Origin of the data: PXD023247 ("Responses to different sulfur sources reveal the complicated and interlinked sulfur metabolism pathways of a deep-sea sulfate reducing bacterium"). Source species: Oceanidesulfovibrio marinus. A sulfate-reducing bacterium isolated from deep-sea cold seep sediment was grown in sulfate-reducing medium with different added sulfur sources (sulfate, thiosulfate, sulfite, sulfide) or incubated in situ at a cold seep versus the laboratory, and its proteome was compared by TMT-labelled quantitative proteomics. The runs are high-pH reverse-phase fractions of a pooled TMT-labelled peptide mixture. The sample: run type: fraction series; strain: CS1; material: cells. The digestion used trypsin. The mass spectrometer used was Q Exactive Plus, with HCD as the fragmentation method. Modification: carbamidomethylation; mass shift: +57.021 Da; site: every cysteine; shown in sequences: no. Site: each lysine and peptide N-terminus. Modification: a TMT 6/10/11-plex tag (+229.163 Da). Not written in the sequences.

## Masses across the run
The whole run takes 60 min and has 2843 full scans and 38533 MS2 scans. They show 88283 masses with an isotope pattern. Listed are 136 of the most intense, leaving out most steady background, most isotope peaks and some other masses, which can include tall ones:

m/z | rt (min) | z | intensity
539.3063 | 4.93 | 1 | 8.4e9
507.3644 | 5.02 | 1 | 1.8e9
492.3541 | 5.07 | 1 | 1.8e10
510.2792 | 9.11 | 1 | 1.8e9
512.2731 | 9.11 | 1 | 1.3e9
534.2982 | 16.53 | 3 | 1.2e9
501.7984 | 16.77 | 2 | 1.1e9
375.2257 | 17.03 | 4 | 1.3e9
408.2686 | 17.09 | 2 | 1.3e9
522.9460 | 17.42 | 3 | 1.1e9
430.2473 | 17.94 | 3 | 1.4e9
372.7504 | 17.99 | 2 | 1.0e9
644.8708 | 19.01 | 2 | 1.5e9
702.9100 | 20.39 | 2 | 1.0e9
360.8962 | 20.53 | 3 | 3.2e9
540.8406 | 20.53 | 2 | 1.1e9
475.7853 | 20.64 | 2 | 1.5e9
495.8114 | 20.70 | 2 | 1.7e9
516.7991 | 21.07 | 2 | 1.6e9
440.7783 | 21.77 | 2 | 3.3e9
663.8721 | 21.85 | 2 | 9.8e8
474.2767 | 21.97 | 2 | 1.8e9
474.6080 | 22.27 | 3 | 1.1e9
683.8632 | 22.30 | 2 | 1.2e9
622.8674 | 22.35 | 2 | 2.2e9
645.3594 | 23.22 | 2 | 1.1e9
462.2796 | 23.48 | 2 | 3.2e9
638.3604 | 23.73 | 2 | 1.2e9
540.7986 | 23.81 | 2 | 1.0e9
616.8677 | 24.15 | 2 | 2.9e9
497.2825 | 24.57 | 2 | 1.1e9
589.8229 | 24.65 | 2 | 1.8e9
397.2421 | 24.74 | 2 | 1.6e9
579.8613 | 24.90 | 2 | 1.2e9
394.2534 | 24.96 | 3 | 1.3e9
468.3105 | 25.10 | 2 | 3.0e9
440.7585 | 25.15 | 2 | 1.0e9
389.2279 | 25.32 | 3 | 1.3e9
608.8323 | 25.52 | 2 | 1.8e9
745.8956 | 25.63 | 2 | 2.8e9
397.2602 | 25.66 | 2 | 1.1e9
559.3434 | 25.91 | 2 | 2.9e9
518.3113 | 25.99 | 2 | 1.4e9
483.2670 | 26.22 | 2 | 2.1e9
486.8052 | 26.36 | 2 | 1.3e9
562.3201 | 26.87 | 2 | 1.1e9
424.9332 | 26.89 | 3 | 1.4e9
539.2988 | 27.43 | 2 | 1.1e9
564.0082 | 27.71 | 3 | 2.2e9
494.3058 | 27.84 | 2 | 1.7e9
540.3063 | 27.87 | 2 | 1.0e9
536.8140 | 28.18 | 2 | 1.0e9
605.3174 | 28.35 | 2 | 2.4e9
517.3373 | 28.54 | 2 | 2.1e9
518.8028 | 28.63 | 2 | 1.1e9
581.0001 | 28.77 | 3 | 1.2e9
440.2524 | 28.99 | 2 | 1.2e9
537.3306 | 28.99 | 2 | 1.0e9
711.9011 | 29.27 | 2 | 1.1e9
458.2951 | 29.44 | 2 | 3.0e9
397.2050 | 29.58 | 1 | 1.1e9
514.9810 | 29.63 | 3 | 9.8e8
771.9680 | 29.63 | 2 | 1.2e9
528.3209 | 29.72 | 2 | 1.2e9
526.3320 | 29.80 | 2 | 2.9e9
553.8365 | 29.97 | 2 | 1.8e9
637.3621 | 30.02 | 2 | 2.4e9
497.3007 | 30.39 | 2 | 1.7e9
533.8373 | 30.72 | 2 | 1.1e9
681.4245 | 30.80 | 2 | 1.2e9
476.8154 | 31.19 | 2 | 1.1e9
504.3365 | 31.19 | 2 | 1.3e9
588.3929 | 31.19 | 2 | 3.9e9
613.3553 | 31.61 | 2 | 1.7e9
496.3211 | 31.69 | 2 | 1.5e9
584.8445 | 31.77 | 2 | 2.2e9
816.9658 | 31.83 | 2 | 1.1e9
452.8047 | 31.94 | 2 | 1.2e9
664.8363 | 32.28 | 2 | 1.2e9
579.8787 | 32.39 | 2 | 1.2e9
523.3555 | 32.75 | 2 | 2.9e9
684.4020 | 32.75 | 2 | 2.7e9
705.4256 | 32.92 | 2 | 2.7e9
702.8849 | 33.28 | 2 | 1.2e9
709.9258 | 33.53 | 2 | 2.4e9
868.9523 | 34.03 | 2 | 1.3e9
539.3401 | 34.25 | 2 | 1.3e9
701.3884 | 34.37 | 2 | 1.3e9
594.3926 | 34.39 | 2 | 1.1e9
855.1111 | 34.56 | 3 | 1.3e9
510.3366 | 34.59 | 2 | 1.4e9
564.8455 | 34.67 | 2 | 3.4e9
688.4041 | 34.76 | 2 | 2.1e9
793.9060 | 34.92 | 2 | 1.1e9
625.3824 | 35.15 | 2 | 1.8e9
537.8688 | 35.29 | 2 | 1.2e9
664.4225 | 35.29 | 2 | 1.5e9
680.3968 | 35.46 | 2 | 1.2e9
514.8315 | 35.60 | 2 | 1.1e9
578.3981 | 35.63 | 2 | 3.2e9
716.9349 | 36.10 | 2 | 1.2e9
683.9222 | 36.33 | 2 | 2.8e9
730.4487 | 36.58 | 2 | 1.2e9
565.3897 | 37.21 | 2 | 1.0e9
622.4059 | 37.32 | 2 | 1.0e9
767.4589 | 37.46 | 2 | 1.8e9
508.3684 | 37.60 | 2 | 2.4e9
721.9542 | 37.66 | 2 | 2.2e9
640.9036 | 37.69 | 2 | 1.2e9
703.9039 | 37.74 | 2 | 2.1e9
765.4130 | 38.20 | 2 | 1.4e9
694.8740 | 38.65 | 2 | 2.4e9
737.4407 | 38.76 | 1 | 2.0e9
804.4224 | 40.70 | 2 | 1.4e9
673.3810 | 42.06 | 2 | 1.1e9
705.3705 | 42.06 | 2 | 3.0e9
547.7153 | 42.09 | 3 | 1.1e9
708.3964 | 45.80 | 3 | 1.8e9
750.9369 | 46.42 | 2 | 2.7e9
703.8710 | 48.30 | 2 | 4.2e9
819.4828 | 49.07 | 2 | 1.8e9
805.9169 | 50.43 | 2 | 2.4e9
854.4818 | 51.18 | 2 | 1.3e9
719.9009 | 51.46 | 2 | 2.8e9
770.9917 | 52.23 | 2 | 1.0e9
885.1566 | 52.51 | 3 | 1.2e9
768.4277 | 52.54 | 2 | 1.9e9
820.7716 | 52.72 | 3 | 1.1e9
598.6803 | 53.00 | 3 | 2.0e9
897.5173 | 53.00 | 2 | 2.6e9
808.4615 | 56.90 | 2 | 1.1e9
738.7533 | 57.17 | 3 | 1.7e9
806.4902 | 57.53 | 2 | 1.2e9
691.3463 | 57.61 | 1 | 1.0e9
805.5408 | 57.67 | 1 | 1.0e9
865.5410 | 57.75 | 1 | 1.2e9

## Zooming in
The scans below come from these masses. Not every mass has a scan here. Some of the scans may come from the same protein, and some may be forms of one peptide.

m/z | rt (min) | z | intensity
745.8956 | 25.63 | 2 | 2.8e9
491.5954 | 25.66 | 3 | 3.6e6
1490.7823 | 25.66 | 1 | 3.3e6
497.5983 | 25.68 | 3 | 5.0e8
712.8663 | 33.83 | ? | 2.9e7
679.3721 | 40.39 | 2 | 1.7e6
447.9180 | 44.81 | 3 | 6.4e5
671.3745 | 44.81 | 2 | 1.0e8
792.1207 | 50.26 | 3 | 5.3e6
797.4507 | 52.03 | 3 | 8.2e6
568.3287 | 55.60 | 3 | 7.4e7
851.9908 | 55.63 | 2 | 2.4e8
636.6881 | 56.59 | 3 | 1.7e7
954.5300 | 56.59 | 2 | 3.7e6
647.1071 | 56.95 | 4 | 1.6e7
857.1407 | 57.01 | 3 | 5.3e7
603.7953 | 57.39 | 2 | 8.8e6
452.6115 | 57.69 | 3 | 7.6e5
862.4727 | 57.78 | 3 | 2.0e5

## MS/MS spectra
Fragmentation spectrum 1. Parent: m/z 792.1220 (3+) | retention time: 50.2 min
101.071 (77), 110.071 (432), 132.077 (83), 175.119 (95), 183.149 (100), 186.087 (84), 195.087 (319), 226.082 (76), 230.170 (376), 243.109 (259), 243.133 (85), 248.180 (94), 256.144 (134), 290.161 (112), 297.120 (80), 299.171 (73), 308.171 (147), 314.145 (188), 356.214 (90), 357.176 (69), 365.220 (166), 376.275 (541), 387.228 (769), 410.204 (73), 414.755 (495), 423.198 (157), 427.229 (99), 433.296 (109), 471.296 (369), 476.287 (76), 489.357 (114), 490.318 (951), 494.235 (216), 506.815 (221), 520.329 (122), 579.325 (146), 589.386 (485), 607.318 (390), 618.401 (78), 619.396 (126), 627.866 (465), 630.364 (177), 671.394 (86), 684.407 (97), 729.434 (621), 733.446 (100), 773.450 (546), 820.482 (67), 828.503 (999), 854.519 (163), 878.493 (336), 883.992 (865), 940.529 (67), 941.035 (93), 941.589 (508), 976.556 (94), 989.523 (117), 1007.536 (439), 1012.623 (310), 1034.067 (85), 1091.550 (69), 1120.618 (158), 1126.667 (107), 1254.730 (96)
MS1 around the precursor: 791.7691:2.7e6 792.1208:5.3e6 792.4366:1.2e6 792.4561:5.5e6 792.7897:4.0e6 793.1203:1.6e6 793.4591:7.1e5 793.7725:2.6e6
Potential peptides:
#1 GIETVVIANQIESW[Oxidation]VNK: leaning, 75%
Fragment assignments:
* 376.275 = y1+
* 490.318 = y2+
* 589.386 = y3+
* 878.493 = y5+
* 1007.536 = y6+
* 1120.618 = y7+
* 630.364 = b4+
* 729.434 = b5+
* 828.503 = b6+
* 941.589 = b7+
* 1012.623 = b8+
* 1126.667 = b9+
* 1254.730 = b10+
* 773.450 = y4-H2O+
* 989.523 = y6-H2O+
* 299.171 = internal IAN
* 314.145 = internal ANQ
* 427.229 = internal IANQ
* 101.071 = imm. Q
* 230.170 = whole tag

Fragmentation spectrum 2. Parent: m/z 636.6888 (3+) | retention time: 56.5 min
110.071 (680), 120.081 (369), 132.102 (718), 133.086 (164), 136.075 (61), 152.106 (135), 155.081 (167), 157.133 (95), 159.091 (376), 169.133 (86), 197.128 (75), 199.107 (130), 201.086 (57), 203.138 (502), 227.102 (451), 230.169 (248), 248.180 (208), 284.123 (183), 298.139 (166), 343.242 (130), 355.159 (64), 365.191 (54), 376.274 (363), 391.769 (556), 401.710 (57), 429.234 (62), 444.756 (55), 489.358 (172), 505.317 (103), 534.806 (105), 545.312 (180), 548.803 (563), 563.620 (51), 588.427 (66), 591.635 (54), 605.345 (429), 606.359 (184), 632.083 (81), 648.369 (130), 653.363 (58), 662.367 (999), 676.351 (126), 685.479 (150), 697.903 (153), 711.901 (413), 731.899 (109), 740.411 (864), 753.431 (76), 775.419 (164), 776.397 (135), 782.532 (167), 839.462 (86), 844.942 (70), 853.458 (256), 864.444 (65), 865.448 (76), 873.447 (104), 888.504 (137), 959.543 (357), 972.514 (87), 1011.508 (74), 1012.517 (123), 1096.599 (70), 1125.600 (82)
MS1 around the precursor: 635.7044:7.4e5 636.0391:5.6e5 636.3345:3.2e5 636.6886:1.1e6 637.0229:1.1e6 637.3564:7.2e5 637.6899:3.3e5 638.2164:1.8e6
Potential peptides:
#1 TVDMVLAHLNVGPEAL: confident, 99%
Fragment assignments:
* 132.102 = y1+
* 203.138 = y2+
* 429.234 = y4+
* 545.312 = b3+
* 676.351 = b4+
* 775.419 = b5+
* 888.504 = b6+
* 959.543 = b7+
* 1096.599 = b8+
* 548.803 = b8++
* 605.345 = b9++
* 662.367 = b10++
* 711.901 = b11++
* 740.411 = b12++
* 853.458 = b14++
* 653.363 = b10-H2O++
* 731.899 = b12-NH3++
* 844.942 = b14-NH3++
* 155.081 = internal GP
* 199.107 = internal PE-CO
* 201.086 = internal EA
* 227.102 = internal PE
* 284.123 = internal GPE
* 298.139 = internal PEA
* 355.159 = internal GPEA
* 365.191 = internal HLN
* 110.071 = imm. H
* 230.169 = whole tag

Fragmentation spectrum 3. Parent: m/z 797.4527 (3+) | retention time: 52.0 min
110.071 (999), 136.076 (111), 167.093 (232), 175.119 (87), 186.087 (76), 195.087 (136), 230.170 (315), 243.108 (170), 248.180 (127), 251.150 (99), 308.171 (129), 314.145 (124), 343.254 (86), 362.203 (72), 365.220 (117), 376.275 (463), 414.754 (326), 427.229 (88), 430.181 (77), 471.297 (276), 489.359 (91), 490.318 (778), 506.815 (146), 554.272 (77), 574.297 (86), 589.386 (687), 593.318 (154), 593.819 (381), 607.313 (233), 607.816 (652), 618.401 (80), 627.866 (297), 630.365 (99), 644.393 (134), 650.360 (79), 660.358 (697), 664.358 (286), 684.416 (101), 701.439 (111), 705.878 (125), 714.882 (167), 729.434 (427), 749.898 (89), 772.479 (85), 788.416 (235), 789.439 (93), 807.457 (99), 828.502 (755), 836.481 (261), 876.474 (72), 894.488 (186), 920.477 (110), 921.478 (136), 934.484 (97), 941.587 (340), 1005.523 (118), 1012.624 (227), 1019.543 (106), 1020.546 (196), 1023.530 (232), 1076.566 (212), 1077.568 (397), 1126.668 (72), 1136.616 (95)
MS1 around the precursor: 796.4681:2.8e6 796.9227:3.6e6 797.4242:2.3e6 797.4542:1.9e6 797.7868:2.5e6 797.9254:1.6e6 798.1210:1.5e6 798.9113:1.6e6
Potential peptides:
#1 GIETVVIANQIESW[Dioxidation]VNK: fairly confident, 90%
Fragment assignments:
* 376.275 = y1+
* 490.318 = y2+
* 589.386 = y3+
* 807.457 = y4+
* 894.488 = y5+
* 1023.530 = y6+
* 1136.616 = y7+
* 664.358 = y15+++
* 630.365 = b4+
* 729.434 = b5+
* 828.502 = b6+
* 941.587 = b7+
* 1012.624 = b8+
* 1126.668 = b9+
* 876.474 = y5-H2O+
* 1005.523 = y6-H2O+
* 701.439 = a5+
* 314.145 = internal ANQ
* 427.229 = internal IANQ
* 230.170 = whole tag

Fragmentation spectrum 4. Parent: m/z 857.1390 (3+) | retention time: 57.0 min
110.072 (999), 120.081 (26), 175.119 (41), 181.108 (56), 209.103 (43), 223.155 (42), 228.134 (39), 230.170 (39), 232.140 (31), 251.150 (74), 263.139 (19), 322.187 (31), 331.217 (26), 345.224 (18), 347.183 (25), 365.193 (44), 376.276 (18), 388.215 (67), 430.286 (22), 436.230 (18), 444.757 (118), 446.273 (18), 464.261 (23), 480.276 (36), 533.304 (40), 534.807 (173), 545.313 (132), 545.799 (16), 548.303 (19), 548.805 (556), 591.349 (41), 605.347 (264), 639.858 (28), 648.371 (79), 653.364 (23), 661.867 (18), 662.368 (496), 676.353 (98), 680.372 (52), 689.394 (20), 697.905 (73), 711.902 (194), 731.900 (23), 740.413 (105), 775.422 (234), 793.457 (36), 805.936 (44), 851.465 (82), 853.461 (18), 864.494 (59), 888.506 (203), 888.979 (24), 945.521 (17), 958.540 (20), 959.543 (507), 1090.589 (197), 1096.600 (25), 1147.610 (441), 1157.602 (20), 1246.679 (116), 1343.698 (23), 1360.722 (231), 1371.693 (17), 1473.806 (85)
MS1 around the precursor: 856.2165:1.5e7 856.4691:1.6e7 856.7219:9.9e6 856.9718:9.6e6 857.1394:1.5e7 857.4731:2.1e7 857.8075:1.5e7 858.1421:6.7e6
Relative to scan 2, this peptide measures about 661.35 Da heavier. The peaks in common include that scan's b7+, b8+, b8++, b9++, b10++, b11++, b12++ and b14++. Moved by the same mass: scan 2's y1+ to 793.457 (y7+ here), y2+ to 864.494 (y8+ here), y4+ to 1090.589 (y10+ here).
Potential peptides:
#1 TVDMVLAHLNVGPEALFSTLGR: confident, 99%
Fragment assignments:
* 175.119 = y1+
* 232.140 = y2+
* 345.224 = y3+
* 446.273 = y4+
* 533.304 = y5+
* 680.372 = y6+
* 793.457 = y7+
* 864.494 = y8+
* 1090.589 = y10+
* 545.799 = y10++
* 1147.610 = y11+
* 1246.679 = y12+
* 1360.722 = y13+
* 1473.806 = y14+
* 805.936 = y15++
* 331.217 = b1+
* 430.286 = b2+
* 545.313 = b3+
* 676.353 = b4+
* 775.422 = b5+
* 888.506 = b6+
* 959.543 = b7+
* 1096.600 = b8+
* 548.805 = b8++
* 605.347 = b9++
* 662.368 = b10++
* 711.902 = b11++
* 740.413 = b12++
* 853.461 = b14++
* 888.979 = b15++
* 945.521 = b16++
* 1343.698 = y13-NH3+
* 653.364 = b10-H2O++
* 731.900 = b12-NH3++
* 851.465 = prec-NH3+++
* 181.108 = internal AH-CO
* 209.103 = internal AH
* 223.155 = internal HL-CO
* 228.134 = internal LN
* 251.150 = internal HL
* 322.187 = internal LAH
* 365.193 = internal HLN
* 436.230 = internal AHLN
* 464.261 = internal HLNV
* 110.072 = imm. H
* 120.081 = imm. F
* 230.170 = whole tag

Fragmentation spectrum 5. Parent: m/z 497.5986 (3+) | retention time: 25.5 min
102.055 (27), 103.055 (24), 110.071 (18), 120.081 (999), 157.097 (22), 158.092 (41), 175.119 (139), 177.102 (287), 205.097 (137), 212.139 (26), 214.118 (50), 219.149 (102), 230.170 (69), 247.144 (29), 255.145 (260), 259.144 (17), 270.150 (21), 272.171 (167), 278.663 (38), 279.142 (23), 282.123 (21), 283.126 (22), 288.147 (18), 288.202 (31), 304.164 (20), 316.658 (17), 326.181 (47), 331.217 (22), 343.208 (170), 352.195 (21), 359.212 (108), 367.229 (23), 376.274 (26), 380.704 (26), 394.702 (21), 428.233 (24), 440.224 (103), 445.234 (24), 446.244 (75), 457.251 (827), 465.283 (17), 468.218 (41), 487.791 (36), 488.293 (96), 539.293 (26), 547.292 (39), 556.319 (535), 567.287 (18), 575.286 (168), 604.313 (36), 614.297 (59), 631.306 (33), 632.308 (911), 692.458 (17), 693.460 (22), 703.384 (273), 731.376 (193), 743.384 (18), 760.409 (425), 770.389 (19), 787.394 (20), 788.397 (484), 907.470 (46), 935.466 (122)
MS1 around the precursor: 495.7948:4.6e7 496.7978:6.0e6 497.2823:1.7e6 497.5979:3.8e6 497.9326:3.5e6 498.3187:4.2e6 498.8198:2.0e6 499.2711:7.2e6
Potential peptides:
#1 ESEGVGFVNAPR: confident, 99%
Fragment assignments:
* 175.119 = y1+
* 272.171 = y2+
* 343.208 = y3+
* 457.251 = y4+
* 556.319 = y5+
* 278.663 = y5++
* 703.384 = y6+
* 352.195 = y6++
* 760.409 = y7+
* 380.704 = y7++
* 359.212 = b1+
* 446.244 = b2+
* 575.286 = b3+
* 632.308 = b4+
* 731.376 = b5+
* 788.397 = b6+
* 935.466 = b7+
* 158.092 = y1-NH3+
* 255.145 = y2-NH3+
* 326.181 = y3-NH3+
* 440.224 = y4-NH3+
* 539.293 = y5-NH3+
* 270.150 = y5-NH3++
* 743.384 = y7-NH3+
* 428.233 = b2-H2O+
* 614.297 = b4-H2O+
* 770.389 = b6-H2O+
* 331.217 = a1+
* 547.292 = a3+
* 604.313 = a4+
* 907.470 = a7+
* 157.097 = internal GV
* 177.102 = internal GF-CO
* 205.097 = internal GF
* 214.118 = internal VN
* 219.149 = internal FV-CO
* 247.144 = internal FV
* 304.164 = internal VGF
* 102.055 = imm. E
* 120.081 = imm. F
* 230.170 = whole tag

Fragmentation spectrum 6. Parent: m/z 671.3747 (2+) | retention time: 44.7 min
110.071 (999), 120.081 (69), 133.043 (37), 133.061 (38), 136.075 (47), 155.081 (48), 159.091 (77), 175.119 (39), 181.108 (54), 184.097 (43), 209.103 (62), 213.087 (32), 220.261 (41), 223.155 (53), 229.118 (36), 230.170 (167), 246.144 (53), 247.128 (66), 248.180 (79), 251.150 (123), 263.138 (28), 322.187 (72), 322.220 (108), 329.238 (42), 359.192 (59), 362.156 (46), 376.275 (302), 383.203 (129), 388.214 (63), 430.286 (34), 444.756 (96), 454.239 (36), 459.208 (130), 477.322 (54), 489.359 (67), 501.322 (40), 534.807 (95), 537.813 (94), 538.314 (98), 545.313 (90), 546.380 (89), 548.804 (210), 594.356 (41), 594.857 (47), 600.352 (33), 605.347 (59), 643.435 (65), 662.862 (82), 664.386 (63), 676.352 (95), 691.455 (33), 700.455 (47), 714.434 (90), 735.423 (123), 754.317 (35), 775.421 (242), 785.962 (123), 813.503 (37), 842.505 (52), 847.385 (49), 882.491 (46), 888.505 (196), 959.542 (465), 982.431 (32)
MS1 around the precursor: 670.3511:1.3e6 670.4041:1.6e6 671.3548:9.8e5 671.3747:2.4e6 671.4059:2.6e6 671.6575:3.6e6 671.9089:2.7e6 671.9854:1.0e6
Against scan 2, this peptide measures about 566.31 Da lighter. Recurring here: scan 2's b3+, b4+, b5+, b6+, b7+, b8++ and b9++.
Potential peptides:
#1 TVDMVLAHLN: confident, 99%
Fragment assignments:
* 133.061 = y1+
* 246.144 = y2+
* 383.203 = y3+
* 454.239 = y4+
* 430.286 = b2+
* 545.313 = b3+
* 676.352 = b4+
* 775.421 = b5+
* 888.505 = b6+
* 959.542 = b7+
* 548.804 = b8++
* 605.347 = b9++
* 229.118 = y2-NH3+
* 662.862 = prec-NH3++
* 181.108 = internal AH-CO
* 209.103 = internal AH
* 223.155 = internal HL-CO
* 251.150 = internal HL
* 322.187 = internal LAH
* 110.071 = imm. H
* 230.170 = whole tag

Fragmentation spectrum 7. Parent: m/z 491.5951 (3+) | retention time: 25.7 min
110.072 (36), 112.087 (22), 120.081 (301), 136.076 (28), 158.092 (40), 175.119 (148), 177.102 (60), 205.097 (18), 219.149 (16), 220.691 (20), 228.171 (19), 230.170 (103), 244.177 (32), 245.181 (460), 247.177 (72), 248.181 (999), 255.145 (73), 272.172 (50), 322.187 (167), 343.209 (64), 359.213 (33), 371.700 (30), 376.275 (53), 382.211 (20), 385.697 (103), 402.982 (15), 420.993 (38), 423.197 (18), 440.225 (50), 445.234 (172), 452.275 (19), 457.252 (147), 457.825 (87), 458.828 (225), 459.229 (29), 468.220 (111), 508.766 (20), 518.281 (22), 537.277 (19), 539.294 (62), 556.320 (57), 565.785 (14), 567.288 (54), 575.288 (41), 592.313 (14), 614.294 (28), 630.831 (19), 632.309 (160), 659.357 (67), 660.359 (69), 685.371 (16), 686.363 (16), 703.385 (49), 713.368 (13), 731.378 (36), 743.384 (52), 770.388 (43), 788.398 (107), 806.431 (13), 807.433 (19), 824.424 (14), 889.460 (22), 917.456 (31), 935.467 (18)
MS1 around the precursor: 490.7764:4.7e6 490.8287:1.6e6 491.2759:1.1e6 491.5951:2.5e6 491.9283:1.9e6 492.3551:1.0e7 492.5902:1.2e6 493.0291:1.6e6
Potential peptides: no confident match

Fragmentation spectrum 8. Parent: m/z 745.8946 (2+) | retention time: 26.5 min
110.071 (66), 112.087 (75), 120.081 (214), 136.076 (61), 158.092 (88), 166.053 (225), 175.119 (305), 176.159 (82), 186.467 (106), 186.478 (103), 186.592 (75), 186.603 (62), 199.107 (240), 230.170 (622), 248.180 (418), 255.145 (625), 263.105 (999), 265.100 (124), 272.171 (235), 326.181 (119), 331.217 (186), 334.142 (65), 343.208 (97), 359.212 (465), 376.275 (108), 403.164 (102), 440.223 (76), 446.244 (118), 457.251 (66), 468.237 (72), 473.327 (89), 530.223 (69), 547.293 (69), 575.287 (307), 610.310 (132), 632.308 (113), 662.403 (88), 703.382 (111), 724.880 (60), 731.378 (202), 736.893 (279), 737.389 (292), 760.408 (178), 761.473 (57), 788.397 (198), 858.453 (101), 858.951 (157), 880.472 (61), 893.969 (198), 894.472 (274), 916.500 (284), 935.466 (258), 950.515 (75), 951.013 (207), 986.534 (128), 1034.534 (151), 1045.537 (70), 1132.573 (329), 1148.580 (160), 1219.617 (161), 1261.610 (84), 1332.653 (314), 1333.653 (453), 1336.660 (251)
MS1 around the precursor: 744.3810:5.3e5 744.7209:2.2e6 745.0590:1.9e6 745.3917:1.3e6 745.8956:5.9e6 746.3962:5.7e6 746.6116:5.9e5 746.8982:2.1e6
Same neutral mass as scan 5, at another charge. Shared peaks include that scan's b6+, b7+, y1+, y2+, y3+, y4+, y6+ and y7+.
Potential peptides:
#1 ESEGVGFVNAPR: confident, 99%
Fragment assignments:
* 175.119 = y1+
* 272.171 = y2+
* 343.208 = y3+
* 457.251 = y4+
* 703.382 = y6+
* 760.408 = y7+
* 916.500 = y9+
* 1045.537 = y10+
* 1132.573 = y11+
* 359.212 = b1+
* 446.244 = b2+
* 575.287 = b3+
* 632.308 = b4+
* 731.378 = b5+
* 788.397 = b6+
* 935.466 = b7+
* 1034.534 = b8+
* 1148.580 = b9+
* 1219.617 = b10+
* 158.092 = y1-NH3+
* 255.145 = y2-NH3+
* 326.181 = y3-NH3+
* 440.223 = y4-NH3+
* 331.217 = a1+
* 547.293 = a3+
* 736.893 = prec-H2O++
* 112.087 = imm. R-NH3
* 120.081 = imm. F
* 230.170 = whole tag
* 737.389 = prec-H2O++ 13C

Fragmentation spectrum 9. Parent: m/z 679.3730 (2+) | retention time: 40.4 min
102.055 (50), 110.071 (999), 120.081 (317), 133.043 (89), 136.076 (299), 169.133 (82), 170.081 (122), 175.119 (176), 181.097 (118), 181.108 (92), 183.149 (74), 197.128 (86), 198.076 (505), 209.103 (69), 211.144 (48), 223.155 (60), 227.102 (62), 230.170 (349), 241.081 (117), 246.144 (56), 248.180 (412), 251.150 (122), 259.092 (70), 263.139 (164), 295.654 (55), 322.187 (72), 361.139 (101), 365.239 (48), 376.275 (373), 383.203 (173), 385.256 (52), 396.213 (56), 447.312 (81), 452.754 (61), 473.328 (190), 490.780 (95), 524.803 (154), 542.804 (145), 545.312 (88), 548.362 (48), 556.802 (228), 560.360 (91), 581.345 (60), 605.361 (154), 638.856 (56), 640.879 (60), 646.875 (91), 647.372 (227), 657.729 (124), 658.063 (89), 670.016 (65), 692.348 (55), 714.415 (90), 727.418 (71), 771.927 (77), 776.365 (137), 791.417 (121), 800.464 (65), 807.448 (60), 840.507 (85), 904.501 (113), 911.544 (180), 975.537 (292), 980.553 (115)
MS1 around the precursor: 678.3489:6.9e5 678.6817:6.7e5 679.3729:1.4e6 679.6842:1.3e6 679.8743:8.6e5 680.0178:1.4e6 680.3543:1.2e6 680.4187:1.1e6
Against scan 6, the neutral mass is about 16.00 Da heavier. Shared peaks include that scan's b3+, y2+ and y3+. Shifted by that mass, divided by the ion's charge: that scan's b4+ to 692.348, b5+ to 791.417, b6+ to 904.501, b7+ to 975.537, b8++ to 556.802.
Potential peptides:
#1 TVDM[Oxidation]VLAHLN: confident, 99%
Fragment assignments:
* 246.144 = y2+
* 383.203 = y3+
* 545.312 = b3+
* 692.348 = b4+
* 791.417 = b5+
* 904.501 = b6+
* 975.537 = b7+
* 556.802 = b8++
* 727.418 = b5-CH4SO+
* 840.507 = b6-CH4SO+
* 911.544 = b7-CH4SO+
* 647.372 = prec-CH4SO++
* 322.187 = internal LAH
* 110.071 = imm. H
* 230.170 = whole tag

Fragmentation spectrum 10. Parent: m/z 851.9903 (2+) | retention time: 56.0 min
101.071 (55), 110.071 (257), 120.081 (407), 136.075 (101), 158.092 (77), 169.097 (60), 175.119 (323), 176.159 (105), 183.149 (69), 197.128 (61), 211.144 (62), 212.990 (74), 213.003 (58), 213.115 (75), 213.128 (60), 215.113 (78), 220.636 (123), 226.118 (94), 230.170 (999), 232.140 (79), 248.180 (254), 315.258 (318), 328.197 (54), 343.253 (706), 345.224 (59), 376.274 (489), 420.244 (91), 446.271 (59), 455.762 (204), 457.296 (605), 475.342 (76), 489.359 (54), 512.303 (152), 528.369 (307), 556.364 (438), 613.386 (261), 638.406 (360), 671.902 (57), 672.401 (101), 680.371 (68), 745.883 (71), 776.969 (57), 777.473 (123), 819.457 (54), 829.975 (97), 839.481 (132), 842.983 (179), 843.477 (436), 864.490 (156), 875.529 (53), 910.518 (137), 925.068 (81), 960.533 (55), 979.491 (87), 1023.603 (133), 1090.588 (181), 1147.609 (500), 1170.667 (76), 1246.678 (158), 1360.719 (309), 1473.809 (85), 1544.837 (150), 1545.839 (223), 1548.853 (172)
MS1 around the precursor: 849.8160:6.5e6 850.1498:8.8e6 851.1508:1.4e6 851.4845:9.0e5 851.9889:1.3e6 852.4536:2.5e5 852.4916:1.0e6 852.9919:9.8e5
Against scan 4, the neutral mass is about 866.43 Da lighter. Recurring here: that scan's y3+, y4+, y6+, y8+, y10+, y11+, y12+ and y13+.
Potential peptides:
#1 LNVGPEALFSTLGR: confident, 99%
Fragment assignments:
* 175.119 = y1+
* 232.140 = y2+
* 345.224 = y3+
* 446.271 = y4+
* 680.371 = y6+
* 864.490 = y8+
* 1090.588 = y10+
* 1147.609 = y11+
* 1246.678 = y12+
* 1360.719 = y13+
* 343.253 = b1+
* 457.296 = b2+
* 556.364 = b3+
* 613.386 = b4+
* 839.481 = b6+
* 910.518 = b7+
* 1023.603 = b8+
* 1170.667 = b9+
* 158.092 = y1-NH3+
* 215.113 = y2-NH3+
* 328.197 = y3-NH3+
* 315.258 = a1+
* 528.369 = a3+
* 842.983 = prec-H2O++
* 843.477 = prec-NH3++
* 120.081 = imm. F
* 230.170 = whole tag

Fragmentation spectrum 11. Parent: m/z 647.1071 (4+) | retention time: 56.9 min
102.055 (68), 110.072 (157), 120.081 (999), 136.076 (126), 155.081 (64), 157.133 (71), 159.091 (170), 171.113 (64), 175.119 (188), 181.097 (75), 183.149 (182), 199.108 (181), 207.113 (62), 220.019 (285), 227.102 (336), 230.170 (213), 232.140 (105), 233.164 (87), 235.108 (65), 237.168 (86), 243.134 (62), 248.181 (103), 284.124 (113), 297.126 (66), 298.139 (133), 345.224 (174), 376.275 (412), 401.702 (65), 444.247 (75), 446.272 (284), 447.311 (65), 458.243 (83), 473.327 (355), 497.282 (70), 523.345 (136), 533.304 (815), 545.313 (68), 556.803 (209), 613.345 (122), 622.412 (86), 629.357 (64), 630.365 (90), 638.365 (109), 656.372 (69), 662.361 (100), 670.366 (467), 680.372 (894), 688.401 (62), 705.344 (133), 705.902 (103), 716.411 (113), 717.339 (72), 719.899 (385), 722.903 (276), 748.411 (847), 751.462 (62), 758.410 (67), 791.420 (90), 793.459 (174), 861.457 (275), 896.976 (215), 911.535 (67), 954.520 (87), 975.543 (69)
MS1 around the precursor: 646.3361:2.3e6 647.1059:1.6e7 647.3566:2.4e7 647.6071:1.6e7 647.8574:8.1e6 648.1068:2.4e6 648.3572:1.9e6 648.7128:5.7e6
Relative to scan 4, the neutral mass is about 16.00 Da heavier. The peaks in common include scan 4's b3+, y1+, y2+, y3+, y4+, y5+, y6+ and y7+. Moved by the same mass, divided by the ion's charge: that scan's b5+ to 791.420, b7+ to 975.543, b8++ to 556.803, b9++ to 613.345, b10++ to 670.366.
Potential peptides:
#1 TVDM[Oxidation]VLAHLNVGPEALFSTLGR: confident, 99%
Fragment assignments:
* 175.119 = y1+
* 232.140 = y2+
* 345.224 = y3+
* 446.272 = y4+
* 533.304 = y5+
* 680.372 = y6+
* 793.459 = y7+
* 545.313 = b3+
* 791.420 = b5+
* 975.543 = b7+
* 556.803 = b8++
* 613.345 = b9++
* 670.366 = b10++
* 719.899 = b11++
* 748.411 = b12++
* 861.457 = b14++
* 896.976 = b15++
* 662.361 = y6-H2O+
* 911.535 = b7-CH4SO+
* 155.081 = internal GP
* 171.113 = internal LG
* 199.108 = internal PE-CO
* 207.113 = internal FS-CO
* 227.102 = internal PE
* 235.108 = internal FS
* 284.124 = internal GPE
* 298.139 = internal PEA
* 102.055 = imm. E
* 110.072 = imm. H
* 120.081 = imm. F
* 230.170 = whole tag

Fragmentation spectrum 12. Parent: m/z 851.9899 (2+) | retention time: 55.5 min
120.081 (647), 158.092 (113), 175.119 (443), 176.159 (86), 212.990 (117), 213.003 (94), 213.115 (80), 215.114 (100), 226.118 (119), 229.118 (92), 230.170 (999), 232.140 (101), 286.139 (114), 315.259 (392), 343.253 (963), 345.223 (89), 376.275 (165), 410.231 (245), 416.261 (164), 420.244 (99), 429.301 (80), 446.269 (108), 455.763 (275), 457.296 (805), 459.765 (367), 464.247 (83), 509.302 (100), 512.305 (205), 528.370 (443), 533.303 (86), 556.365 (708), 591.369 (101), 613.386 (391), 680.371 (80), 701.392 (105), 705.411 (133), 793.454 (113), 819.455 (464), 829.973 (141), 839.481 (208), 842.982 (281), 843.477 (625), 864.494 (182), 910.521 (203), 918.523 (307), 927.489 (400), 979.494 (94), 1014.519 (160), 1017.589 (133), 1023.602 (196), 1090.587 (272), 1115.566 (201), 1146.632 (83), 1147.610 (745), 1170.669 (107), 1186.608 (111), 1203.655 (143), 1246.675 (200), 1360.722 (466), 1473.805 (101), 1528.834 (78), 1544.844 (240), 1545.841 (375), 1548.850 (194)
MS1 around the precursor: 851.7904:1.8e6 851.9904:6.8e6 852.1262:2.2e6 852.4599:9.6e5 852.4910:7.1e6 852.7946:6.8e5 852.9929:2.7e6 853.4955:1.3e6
The same precursor as scan 10. Recurring here: scan 10's y3+, y4+, y6+, y8+, y10+, y11+, y12+ and y13+.
Potential peptides:
#1 LNVGPEALFSTLGR: confident, 99%
Fragment assignments:
* 175.119 = y1+
* 232.140 = y2+
* 345.223 = y3+
* 446.269 = y4+
* 533.303 = y5+
* 680.371 = y6+
* 793.454 = y7+
* 864.494 = y8+
* 1090.587 = y10+
* 1147.610 = y11+
* 1246.675 = y12+
* 1360.722 = y13+
* 343.253 = b1+
* 457.296 = b2+
* 556.365 = b3+
* 613.386 = b4+
* 839.481 = b6+
* 910.521 = b7+
* 1023.602 = b8+
* 1170.669 = b9+
* 158.092 = y1-NH3+
* 215.114 = y2-NH3+
* 315.259 = a1+
* 429.301 = a2+
* 528.370 = a3+
* 842.982 = prec-H2O++
* 843.477 = prec-NH3++
* 120.081 = imm. F
* 230.170 = whole tag

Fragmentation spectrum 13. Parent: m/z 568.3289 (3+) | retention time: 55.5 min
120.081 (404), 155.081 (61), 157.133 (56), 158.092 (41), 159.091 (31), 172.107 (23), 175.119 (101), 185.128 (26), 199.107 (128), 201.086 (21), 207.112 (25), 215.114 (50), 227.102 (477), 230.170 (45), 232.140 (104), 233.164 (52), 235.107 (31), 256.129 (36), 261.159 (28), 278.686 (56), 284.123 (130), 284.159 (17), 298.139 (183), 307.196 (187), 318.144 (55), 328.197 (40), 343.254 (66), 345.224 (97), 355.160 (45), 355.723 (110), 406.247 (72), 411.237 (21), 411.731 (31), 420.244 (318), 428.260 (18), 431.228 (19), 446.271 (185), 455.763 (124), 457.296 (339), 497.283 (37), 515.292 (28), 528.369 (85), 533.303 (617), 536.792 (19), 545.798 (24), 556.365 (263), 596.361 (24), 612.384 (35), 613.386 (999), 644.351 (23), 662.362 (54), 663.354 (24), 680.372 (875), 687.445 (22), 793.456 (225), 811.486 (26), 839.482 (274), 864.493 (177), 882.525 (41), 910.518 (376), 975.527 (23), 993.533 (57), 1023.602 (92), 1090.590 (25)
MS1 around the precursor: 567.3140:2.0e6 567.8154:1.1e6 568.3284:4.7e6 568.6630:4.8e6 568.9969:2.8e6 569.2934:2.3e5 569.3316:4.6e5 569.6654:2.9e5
Same neutral mass as scan 12, at another charge and at about the same time. Recurring here: that scan's y2+, y3+, y4+, y5+, y6+, y7+, y8+ and y10+.
Potential peptides:
#1 LNVGPEALFSTLGR: confident, 99%
Fragment assignments:
* 175.119 = y1+
* 232.140 = y2+
* 345.224 = y3+
* 446.271 = y4+
* 533.303 = y5+
* 680.372 = y6+
* 793.456 = y7+
* 864.493 = y8+
* 993.533 = y9+
* 1090.590 = y10+
* 545.798 = y10++
* 343.254 = b1+
* 457.296 = b2+
* 556.365 = b3+
* 613.386 = b4+
* 839.482 = b6+
* 910.518 = b7+
* 1023.602 = b8+
* 158.092 = y1-NH3+
* 215.114 = y2-NH3+
* 328.197 = y3-NH3+
* 428.260 = y4-H2O+
* 515.292 = y5-H2O+
* 662.362 = y6-H2O+
* 975.527 = y9-H2O+
* 536.792 = y10-H2O++
* 596.361 = b4-NH3+
* 528.369 = a3+
* 811.486 = a6+
* 882.525 = a7+
* 155.081 = internal GP
* 157.133 = internal AL-CO
* 185.128 = internal AL
* 199.107 = internal PE-CO
* 201.086 = internal EA
* 207.112 = internal FS-CO
* 227.102 = internal PE
* 233.164 = internal LF-CO
* 235.107 = internal FS
* 261.159 = internal LF
* 284.123 = internal GPE
* 298.139 = internal PEA
* 355.160 = internal GPEA
* 120.081 = imm. F
* 230.170 = whole tag

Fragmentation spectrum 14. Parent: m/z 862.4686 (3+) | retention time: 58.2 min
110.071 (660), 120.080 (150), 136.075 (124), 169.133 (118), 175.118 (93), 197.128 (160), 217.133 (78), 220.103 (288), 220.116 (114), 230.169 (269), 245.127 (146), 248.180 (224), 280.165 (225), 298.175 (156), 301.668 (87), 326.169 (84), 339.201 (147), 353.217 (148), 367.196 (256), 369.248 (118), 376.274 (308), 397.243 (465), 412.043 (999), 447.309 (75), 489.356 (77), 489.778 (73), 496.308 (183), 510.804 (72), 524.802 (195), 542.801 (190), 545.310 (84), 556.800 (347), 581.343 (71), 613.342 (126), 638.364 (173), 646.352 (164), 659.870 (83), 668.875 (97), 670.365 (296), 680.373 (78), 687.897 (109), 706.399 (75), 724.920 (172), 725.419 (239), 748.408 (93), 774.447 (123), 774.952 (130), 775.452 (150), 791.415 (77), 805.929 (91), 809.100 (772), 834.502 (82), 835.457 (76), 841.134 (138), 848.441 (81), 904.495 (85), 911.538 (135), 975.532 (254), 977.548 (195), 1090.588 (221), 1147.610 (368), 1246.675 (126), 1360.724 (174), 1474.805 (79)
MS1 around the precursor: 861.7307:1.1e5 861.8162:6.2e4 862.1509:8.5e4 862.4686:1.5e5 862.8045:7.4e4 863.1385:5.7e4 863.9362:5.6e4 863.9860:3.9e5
The same neutral mass as scan 11, at another charge. The peaks in common include that scan's b5+, b7+, b8++, b9++, b10++, b12++, y1+ and y6+.
Potential peptides:
#1 TVDM[Oxidation]VLAHLNVGPEALFSTLGR: confident, 99%
Fragment assignments:
* 175.118 = y1+
* 680.373 = y6+
* 1090.588 = y10+
* 1147.610 = y11+
* 1246.675 = y12+
* 1360.724 = y13+
* 805.929 = y15++
* 545.310 = b3+
* 791.415 = b5+
* 904.495 = b6+
* 975.532 = b7+
* 556.800 = b8++
* 613.342 = b9++
* 670.365 = b10++
* 748.408 = b12++
* 775.452 = y7-H2O+
* 911.538 = b7-CH4SO+
* 841.134 = prec-CH4SO+++
* 110.071 = imm. H
* 120.080 = imm. F
* 230.169 = whole tag

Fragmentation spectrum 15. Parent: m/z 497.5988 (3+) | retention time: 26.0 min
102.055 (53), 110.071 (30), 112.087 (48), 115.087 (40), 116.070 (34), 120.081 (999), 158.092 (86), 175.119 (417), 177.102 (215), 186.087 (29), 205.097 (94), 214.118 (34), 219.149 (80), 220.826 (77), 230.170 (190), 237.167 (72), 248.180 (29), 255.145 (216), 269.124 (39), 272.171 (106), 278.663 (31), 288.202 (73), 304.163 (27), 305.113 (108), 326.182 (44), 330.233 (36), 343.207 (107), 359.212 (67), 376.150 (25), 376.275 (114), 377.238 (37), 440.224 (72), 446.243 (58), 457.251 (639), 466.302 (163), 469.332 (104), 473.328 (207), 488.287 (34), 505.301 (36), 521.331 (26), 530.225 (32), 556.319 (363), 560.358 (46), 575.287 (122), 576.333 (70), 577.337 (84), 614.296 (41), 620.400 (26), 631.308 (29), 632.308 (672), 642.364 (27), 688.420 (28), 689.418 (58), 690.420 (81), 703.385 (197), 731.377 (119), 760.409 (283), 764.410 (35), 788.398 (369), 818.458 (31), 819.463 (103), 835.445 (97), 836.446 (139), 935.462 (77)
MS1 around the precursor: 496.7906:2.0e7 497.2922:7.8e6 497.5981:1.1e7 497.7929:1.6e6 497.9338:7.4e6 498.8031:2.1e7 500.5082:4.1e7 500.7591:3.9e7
Same neutral mass as scan 8, in a different charge state. Shared peaks include that scan's b6+, b7+, y1+, y2+, y3+, y4+, y6+ and y7+.
Potential peptides:
#1 ESEGVGFVNAPR: confident, 99%
Fragment assignments:
* 175.119 = y1+
* 272.171 = y2+
* 343.207 = y3+
* 457.251 = y4+
* 556.319 = y5+
* 278.663 = y5++
* 703.385 = y6+
* 760.409 = y7+
* 359.212 = b1+
* 446.243 = b2+
* 575.287 = b3+
* 632.308 = b4+
* 731.377 = b5+
* 788.398 = b6+
* 935.462 = b7+
* 158.092 = y1-NH3+
* 255.145 = y2-NH3+
* 326.182 = y3-NH3+
* 440.224 = y4-NH3+
* 614.296 = b4-H2O+
* 177.102 = internal GF-CO
* 186.087 = internal NA
* 205.097 = internal GF
* 214.118 = internal VN
* 304.163 = internal VGF
* 102.055 = imm. E
* 112.087 = imm. R-NH3
* 120.081 = imm. F
* 230.170 = whole tag

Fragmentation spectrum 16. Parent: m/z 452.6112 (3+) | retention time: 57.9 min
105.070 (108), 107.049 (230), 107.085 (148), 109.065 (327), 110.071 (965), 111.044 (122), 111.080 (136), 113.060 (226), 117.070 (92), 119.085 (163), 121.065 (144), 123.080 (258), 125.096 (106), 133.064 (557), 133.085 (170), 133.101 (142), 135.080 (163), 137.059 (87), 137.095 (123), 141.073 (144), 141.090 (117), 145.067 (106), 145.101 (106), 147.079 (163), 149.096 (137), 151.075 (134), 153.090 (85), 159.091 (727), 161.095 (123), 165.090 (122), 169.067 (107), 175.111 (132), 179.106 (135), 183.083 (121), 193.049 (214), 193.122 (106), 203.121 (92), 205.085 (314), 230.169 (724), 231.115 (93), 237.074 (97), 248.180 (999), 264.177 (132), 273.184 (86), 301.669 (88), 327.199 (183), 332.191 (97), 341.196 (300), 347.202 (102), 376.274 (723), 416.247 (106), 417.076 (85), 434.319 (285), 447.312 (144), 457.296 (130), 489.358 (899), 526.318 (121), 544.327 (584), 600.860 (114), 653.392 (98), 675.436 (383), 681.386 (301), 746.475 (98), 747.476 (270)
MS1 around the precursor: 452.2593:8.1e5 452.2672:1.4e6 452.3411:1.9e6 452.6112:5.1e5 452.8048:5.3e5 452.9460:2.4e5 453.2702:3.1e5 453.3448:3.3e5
Potential peptides:
#1 GGLSHWIK: confident, 98%
Fragment assignments:
* 376.274 = y1+
* 489.358 = y2+
* 675.436 = y3+
* 457.296 = b3+
* 544.327 = b4+
* 681.386 = b5+
* 341.196 = b5++
* 526.318 = b4-H2O+
* 332.191 = b5-H2O++
* 653.392 = a5+
* 110.071 = imm. H
* 159.091 = imm. W
* 230.169 = whole tag

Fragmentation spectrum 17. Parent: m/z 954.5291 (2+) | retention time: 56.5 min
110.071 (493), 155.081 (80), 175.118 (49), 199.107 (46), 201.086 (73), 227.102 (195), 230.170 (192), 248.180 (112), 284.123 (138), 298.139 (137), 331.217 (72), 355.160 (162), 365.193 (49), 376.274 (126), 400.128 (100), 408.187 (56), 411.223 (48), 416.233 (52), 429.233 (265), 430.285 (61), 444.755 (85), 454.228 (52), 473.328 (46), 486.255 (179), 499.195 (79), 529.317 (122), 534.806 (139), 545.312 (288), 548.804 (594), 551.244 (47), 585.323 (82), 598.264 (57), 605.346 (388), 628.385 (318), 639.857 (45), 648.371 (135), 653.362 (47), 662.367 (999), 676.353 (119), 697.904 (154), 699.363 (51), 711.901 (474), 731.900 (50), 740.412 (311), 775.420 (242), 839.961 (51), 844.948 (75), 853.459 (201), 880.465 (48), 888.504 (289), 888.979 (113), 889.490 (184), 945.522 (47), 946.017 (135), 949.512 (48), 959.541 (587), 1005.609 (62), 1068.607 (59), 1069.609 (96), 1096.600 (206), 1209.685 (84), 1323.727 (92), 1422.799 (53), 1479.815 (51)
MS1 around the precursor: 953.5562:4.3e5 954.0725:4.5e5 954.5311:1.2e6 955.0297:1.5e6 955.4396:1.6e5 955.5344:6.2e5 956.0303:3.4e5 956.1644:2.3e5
Same neutral mass as scan 2, at another charge and at about the same time. The peaks in common include that scan's b8+, b8++, b9++, b10++, b11++, b12++, b14++ and y4+.
Potential peptides:
#1 TVDMVLAHLNVGPEAL: confident, 99%
Fragment assignments:
* 429.233 = y4+
* 486.255 = y5+
* 585.323 = y6+
* 699.363 = y7+
* 949.512 = y9+
* 331.217 = b1+
* 430.285 = b2+
* 545.312 = b3+
* 676.353 = b4+
* 775.420 = b5+
* 888.504 = b6+
* 959.541 = b7+
* 1096.600 = b8+
* 548.804 = b8++
* 1209.685 = b9+
* 605.346 = b9++
* 1323.727 = b10+
* 662.367 = b10++
* 1422.799 = b11+
* 711.901 = b11++
* 1479.815 = b12+
* 740.412 = b12++
* 853.459 = b14++
* 888.979 = b15++
* 411.223 = y4-H2O+
* 653.362 = b10-H2O++
* 731.900 = b12-NH3++
* 844.948 = b14-NH3++
* 880.465 = b15-NH3++
* 1068.607 = a8+
* 945.522 = prec-H2O++
* 946.017 = prec-NH3++
* 155.081 = internal GP
* 199.107 = internal PE-CO
* 201.086 = internal EA
* 227.102 = internal PE
* 284.123 = internal GPE
* 298.139 = internal PEA
* 355.160 = internal GPEA
* 365.193 = internal HLN
* 110.071 = imm. H
* 230.170 = whole tag

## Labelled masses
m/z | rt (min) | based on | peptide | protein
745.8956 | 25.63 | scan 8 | ESEGVGFVNAPR | Periplasmic [NiFe] hydrogenase large subunit (A0A6P1ZIP9)
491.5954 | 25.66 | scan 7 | no label | -
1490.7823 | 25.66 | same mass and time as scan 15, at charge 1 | ESEGVGFVNAPR | Periplasmic [NiFe] hydrogenase large subunit (A0A6P1ZIP9)
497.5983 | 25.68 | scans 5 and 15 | ESEGVGFVNAPR | Periplasmic [NiFe] hydrogenase large subunit (A0A6P1ZIP9)
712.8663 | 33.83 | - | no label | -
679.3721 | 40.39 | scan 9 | TVDM[Oxidation]VLAHLN | Periplasmic [NiFe] hydrogenase large subunit (A0A6P1ZIP9)
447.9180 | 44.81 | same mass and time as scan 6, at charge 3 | TVDMVLAHLN | Periplasmic [NiFe] hydrogenase large subunit (A0A6P1ZIP9)
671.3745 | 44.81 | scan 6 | TVDMVLAHLN | Periplasmic [NiFe] hydrogenase large subunit (A0A6P1ZIP9)
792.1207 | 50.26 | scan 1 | GIETVVIANQIESW[Oxidation]VNK (uncertain) | Periplasmic [NiFe] hydrogenase large subunit (A0A6P1ZIP9), if the peptide is right
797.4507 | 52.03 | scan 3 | GIETVVIANQIESW[Dioxidation]VNK | Periplasmic [NiFe] hydrogenase large subunit (A0A6P1ZIP9)
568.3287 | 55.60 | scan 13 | LNVGPEALFSTLGR | Periplasmic [NiFe] hydrogenase large subunit (A0A6P1ZIP9)
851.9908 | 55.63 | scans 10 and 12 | LNVGPEALFSTLGR | Periplasmic [NiFe] hydrogenase large subunit (A0A6P1ZIP9)
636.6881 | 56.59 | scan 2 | TVDMVLAHLNVGPEAL | Periplasmic [NiFe] hydrogenase large subunit (A0A6P1ZIP9)
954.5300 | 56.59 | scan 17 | TVDMVLAHLNVGPEAL | Periplasmic [NiFe] hydrogenase large subunit (A0A6P1ZIP9)
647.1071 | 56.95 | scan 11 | TVDM[Oxidation]VLAHLNVGPEALFSTLGR | Periplasmic [NiFe] hydrogenase large subunit (A0A6P1ZIP9)
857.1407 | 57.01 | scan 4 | TVDMVLAHLNVGPEALFSTLGR | Periplasmic [NiFe] hydrogenase large subunit (A0A6P1ZIP9)
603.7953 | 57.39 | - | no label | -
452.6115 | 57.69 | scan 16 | GGLSHWIK | Periplasmic [NiFe] hydrogenase large subunit (A0A6P1ZIP9)
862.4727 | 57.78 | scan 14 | TVDM[Oxidation]VLAHLNVGPEALFSTLGR | Periplasmic [NiFe] hydrogenase large subunit (A0A6P1ZIP9)

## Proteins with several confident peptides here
- Scans 2, 3, 4, 5, 6, 8, 9, 10, 11, 12, 13, 14, 15, 16 and 17: 7 peptides of Periplasmic [NiFe] hydrogenase large subunit (DQK91_07035, A0A6P1ZIP9). These scans cover residues 392-413, 418-434 and 455-474 of its 554 residues. Scan 1 may belong here too.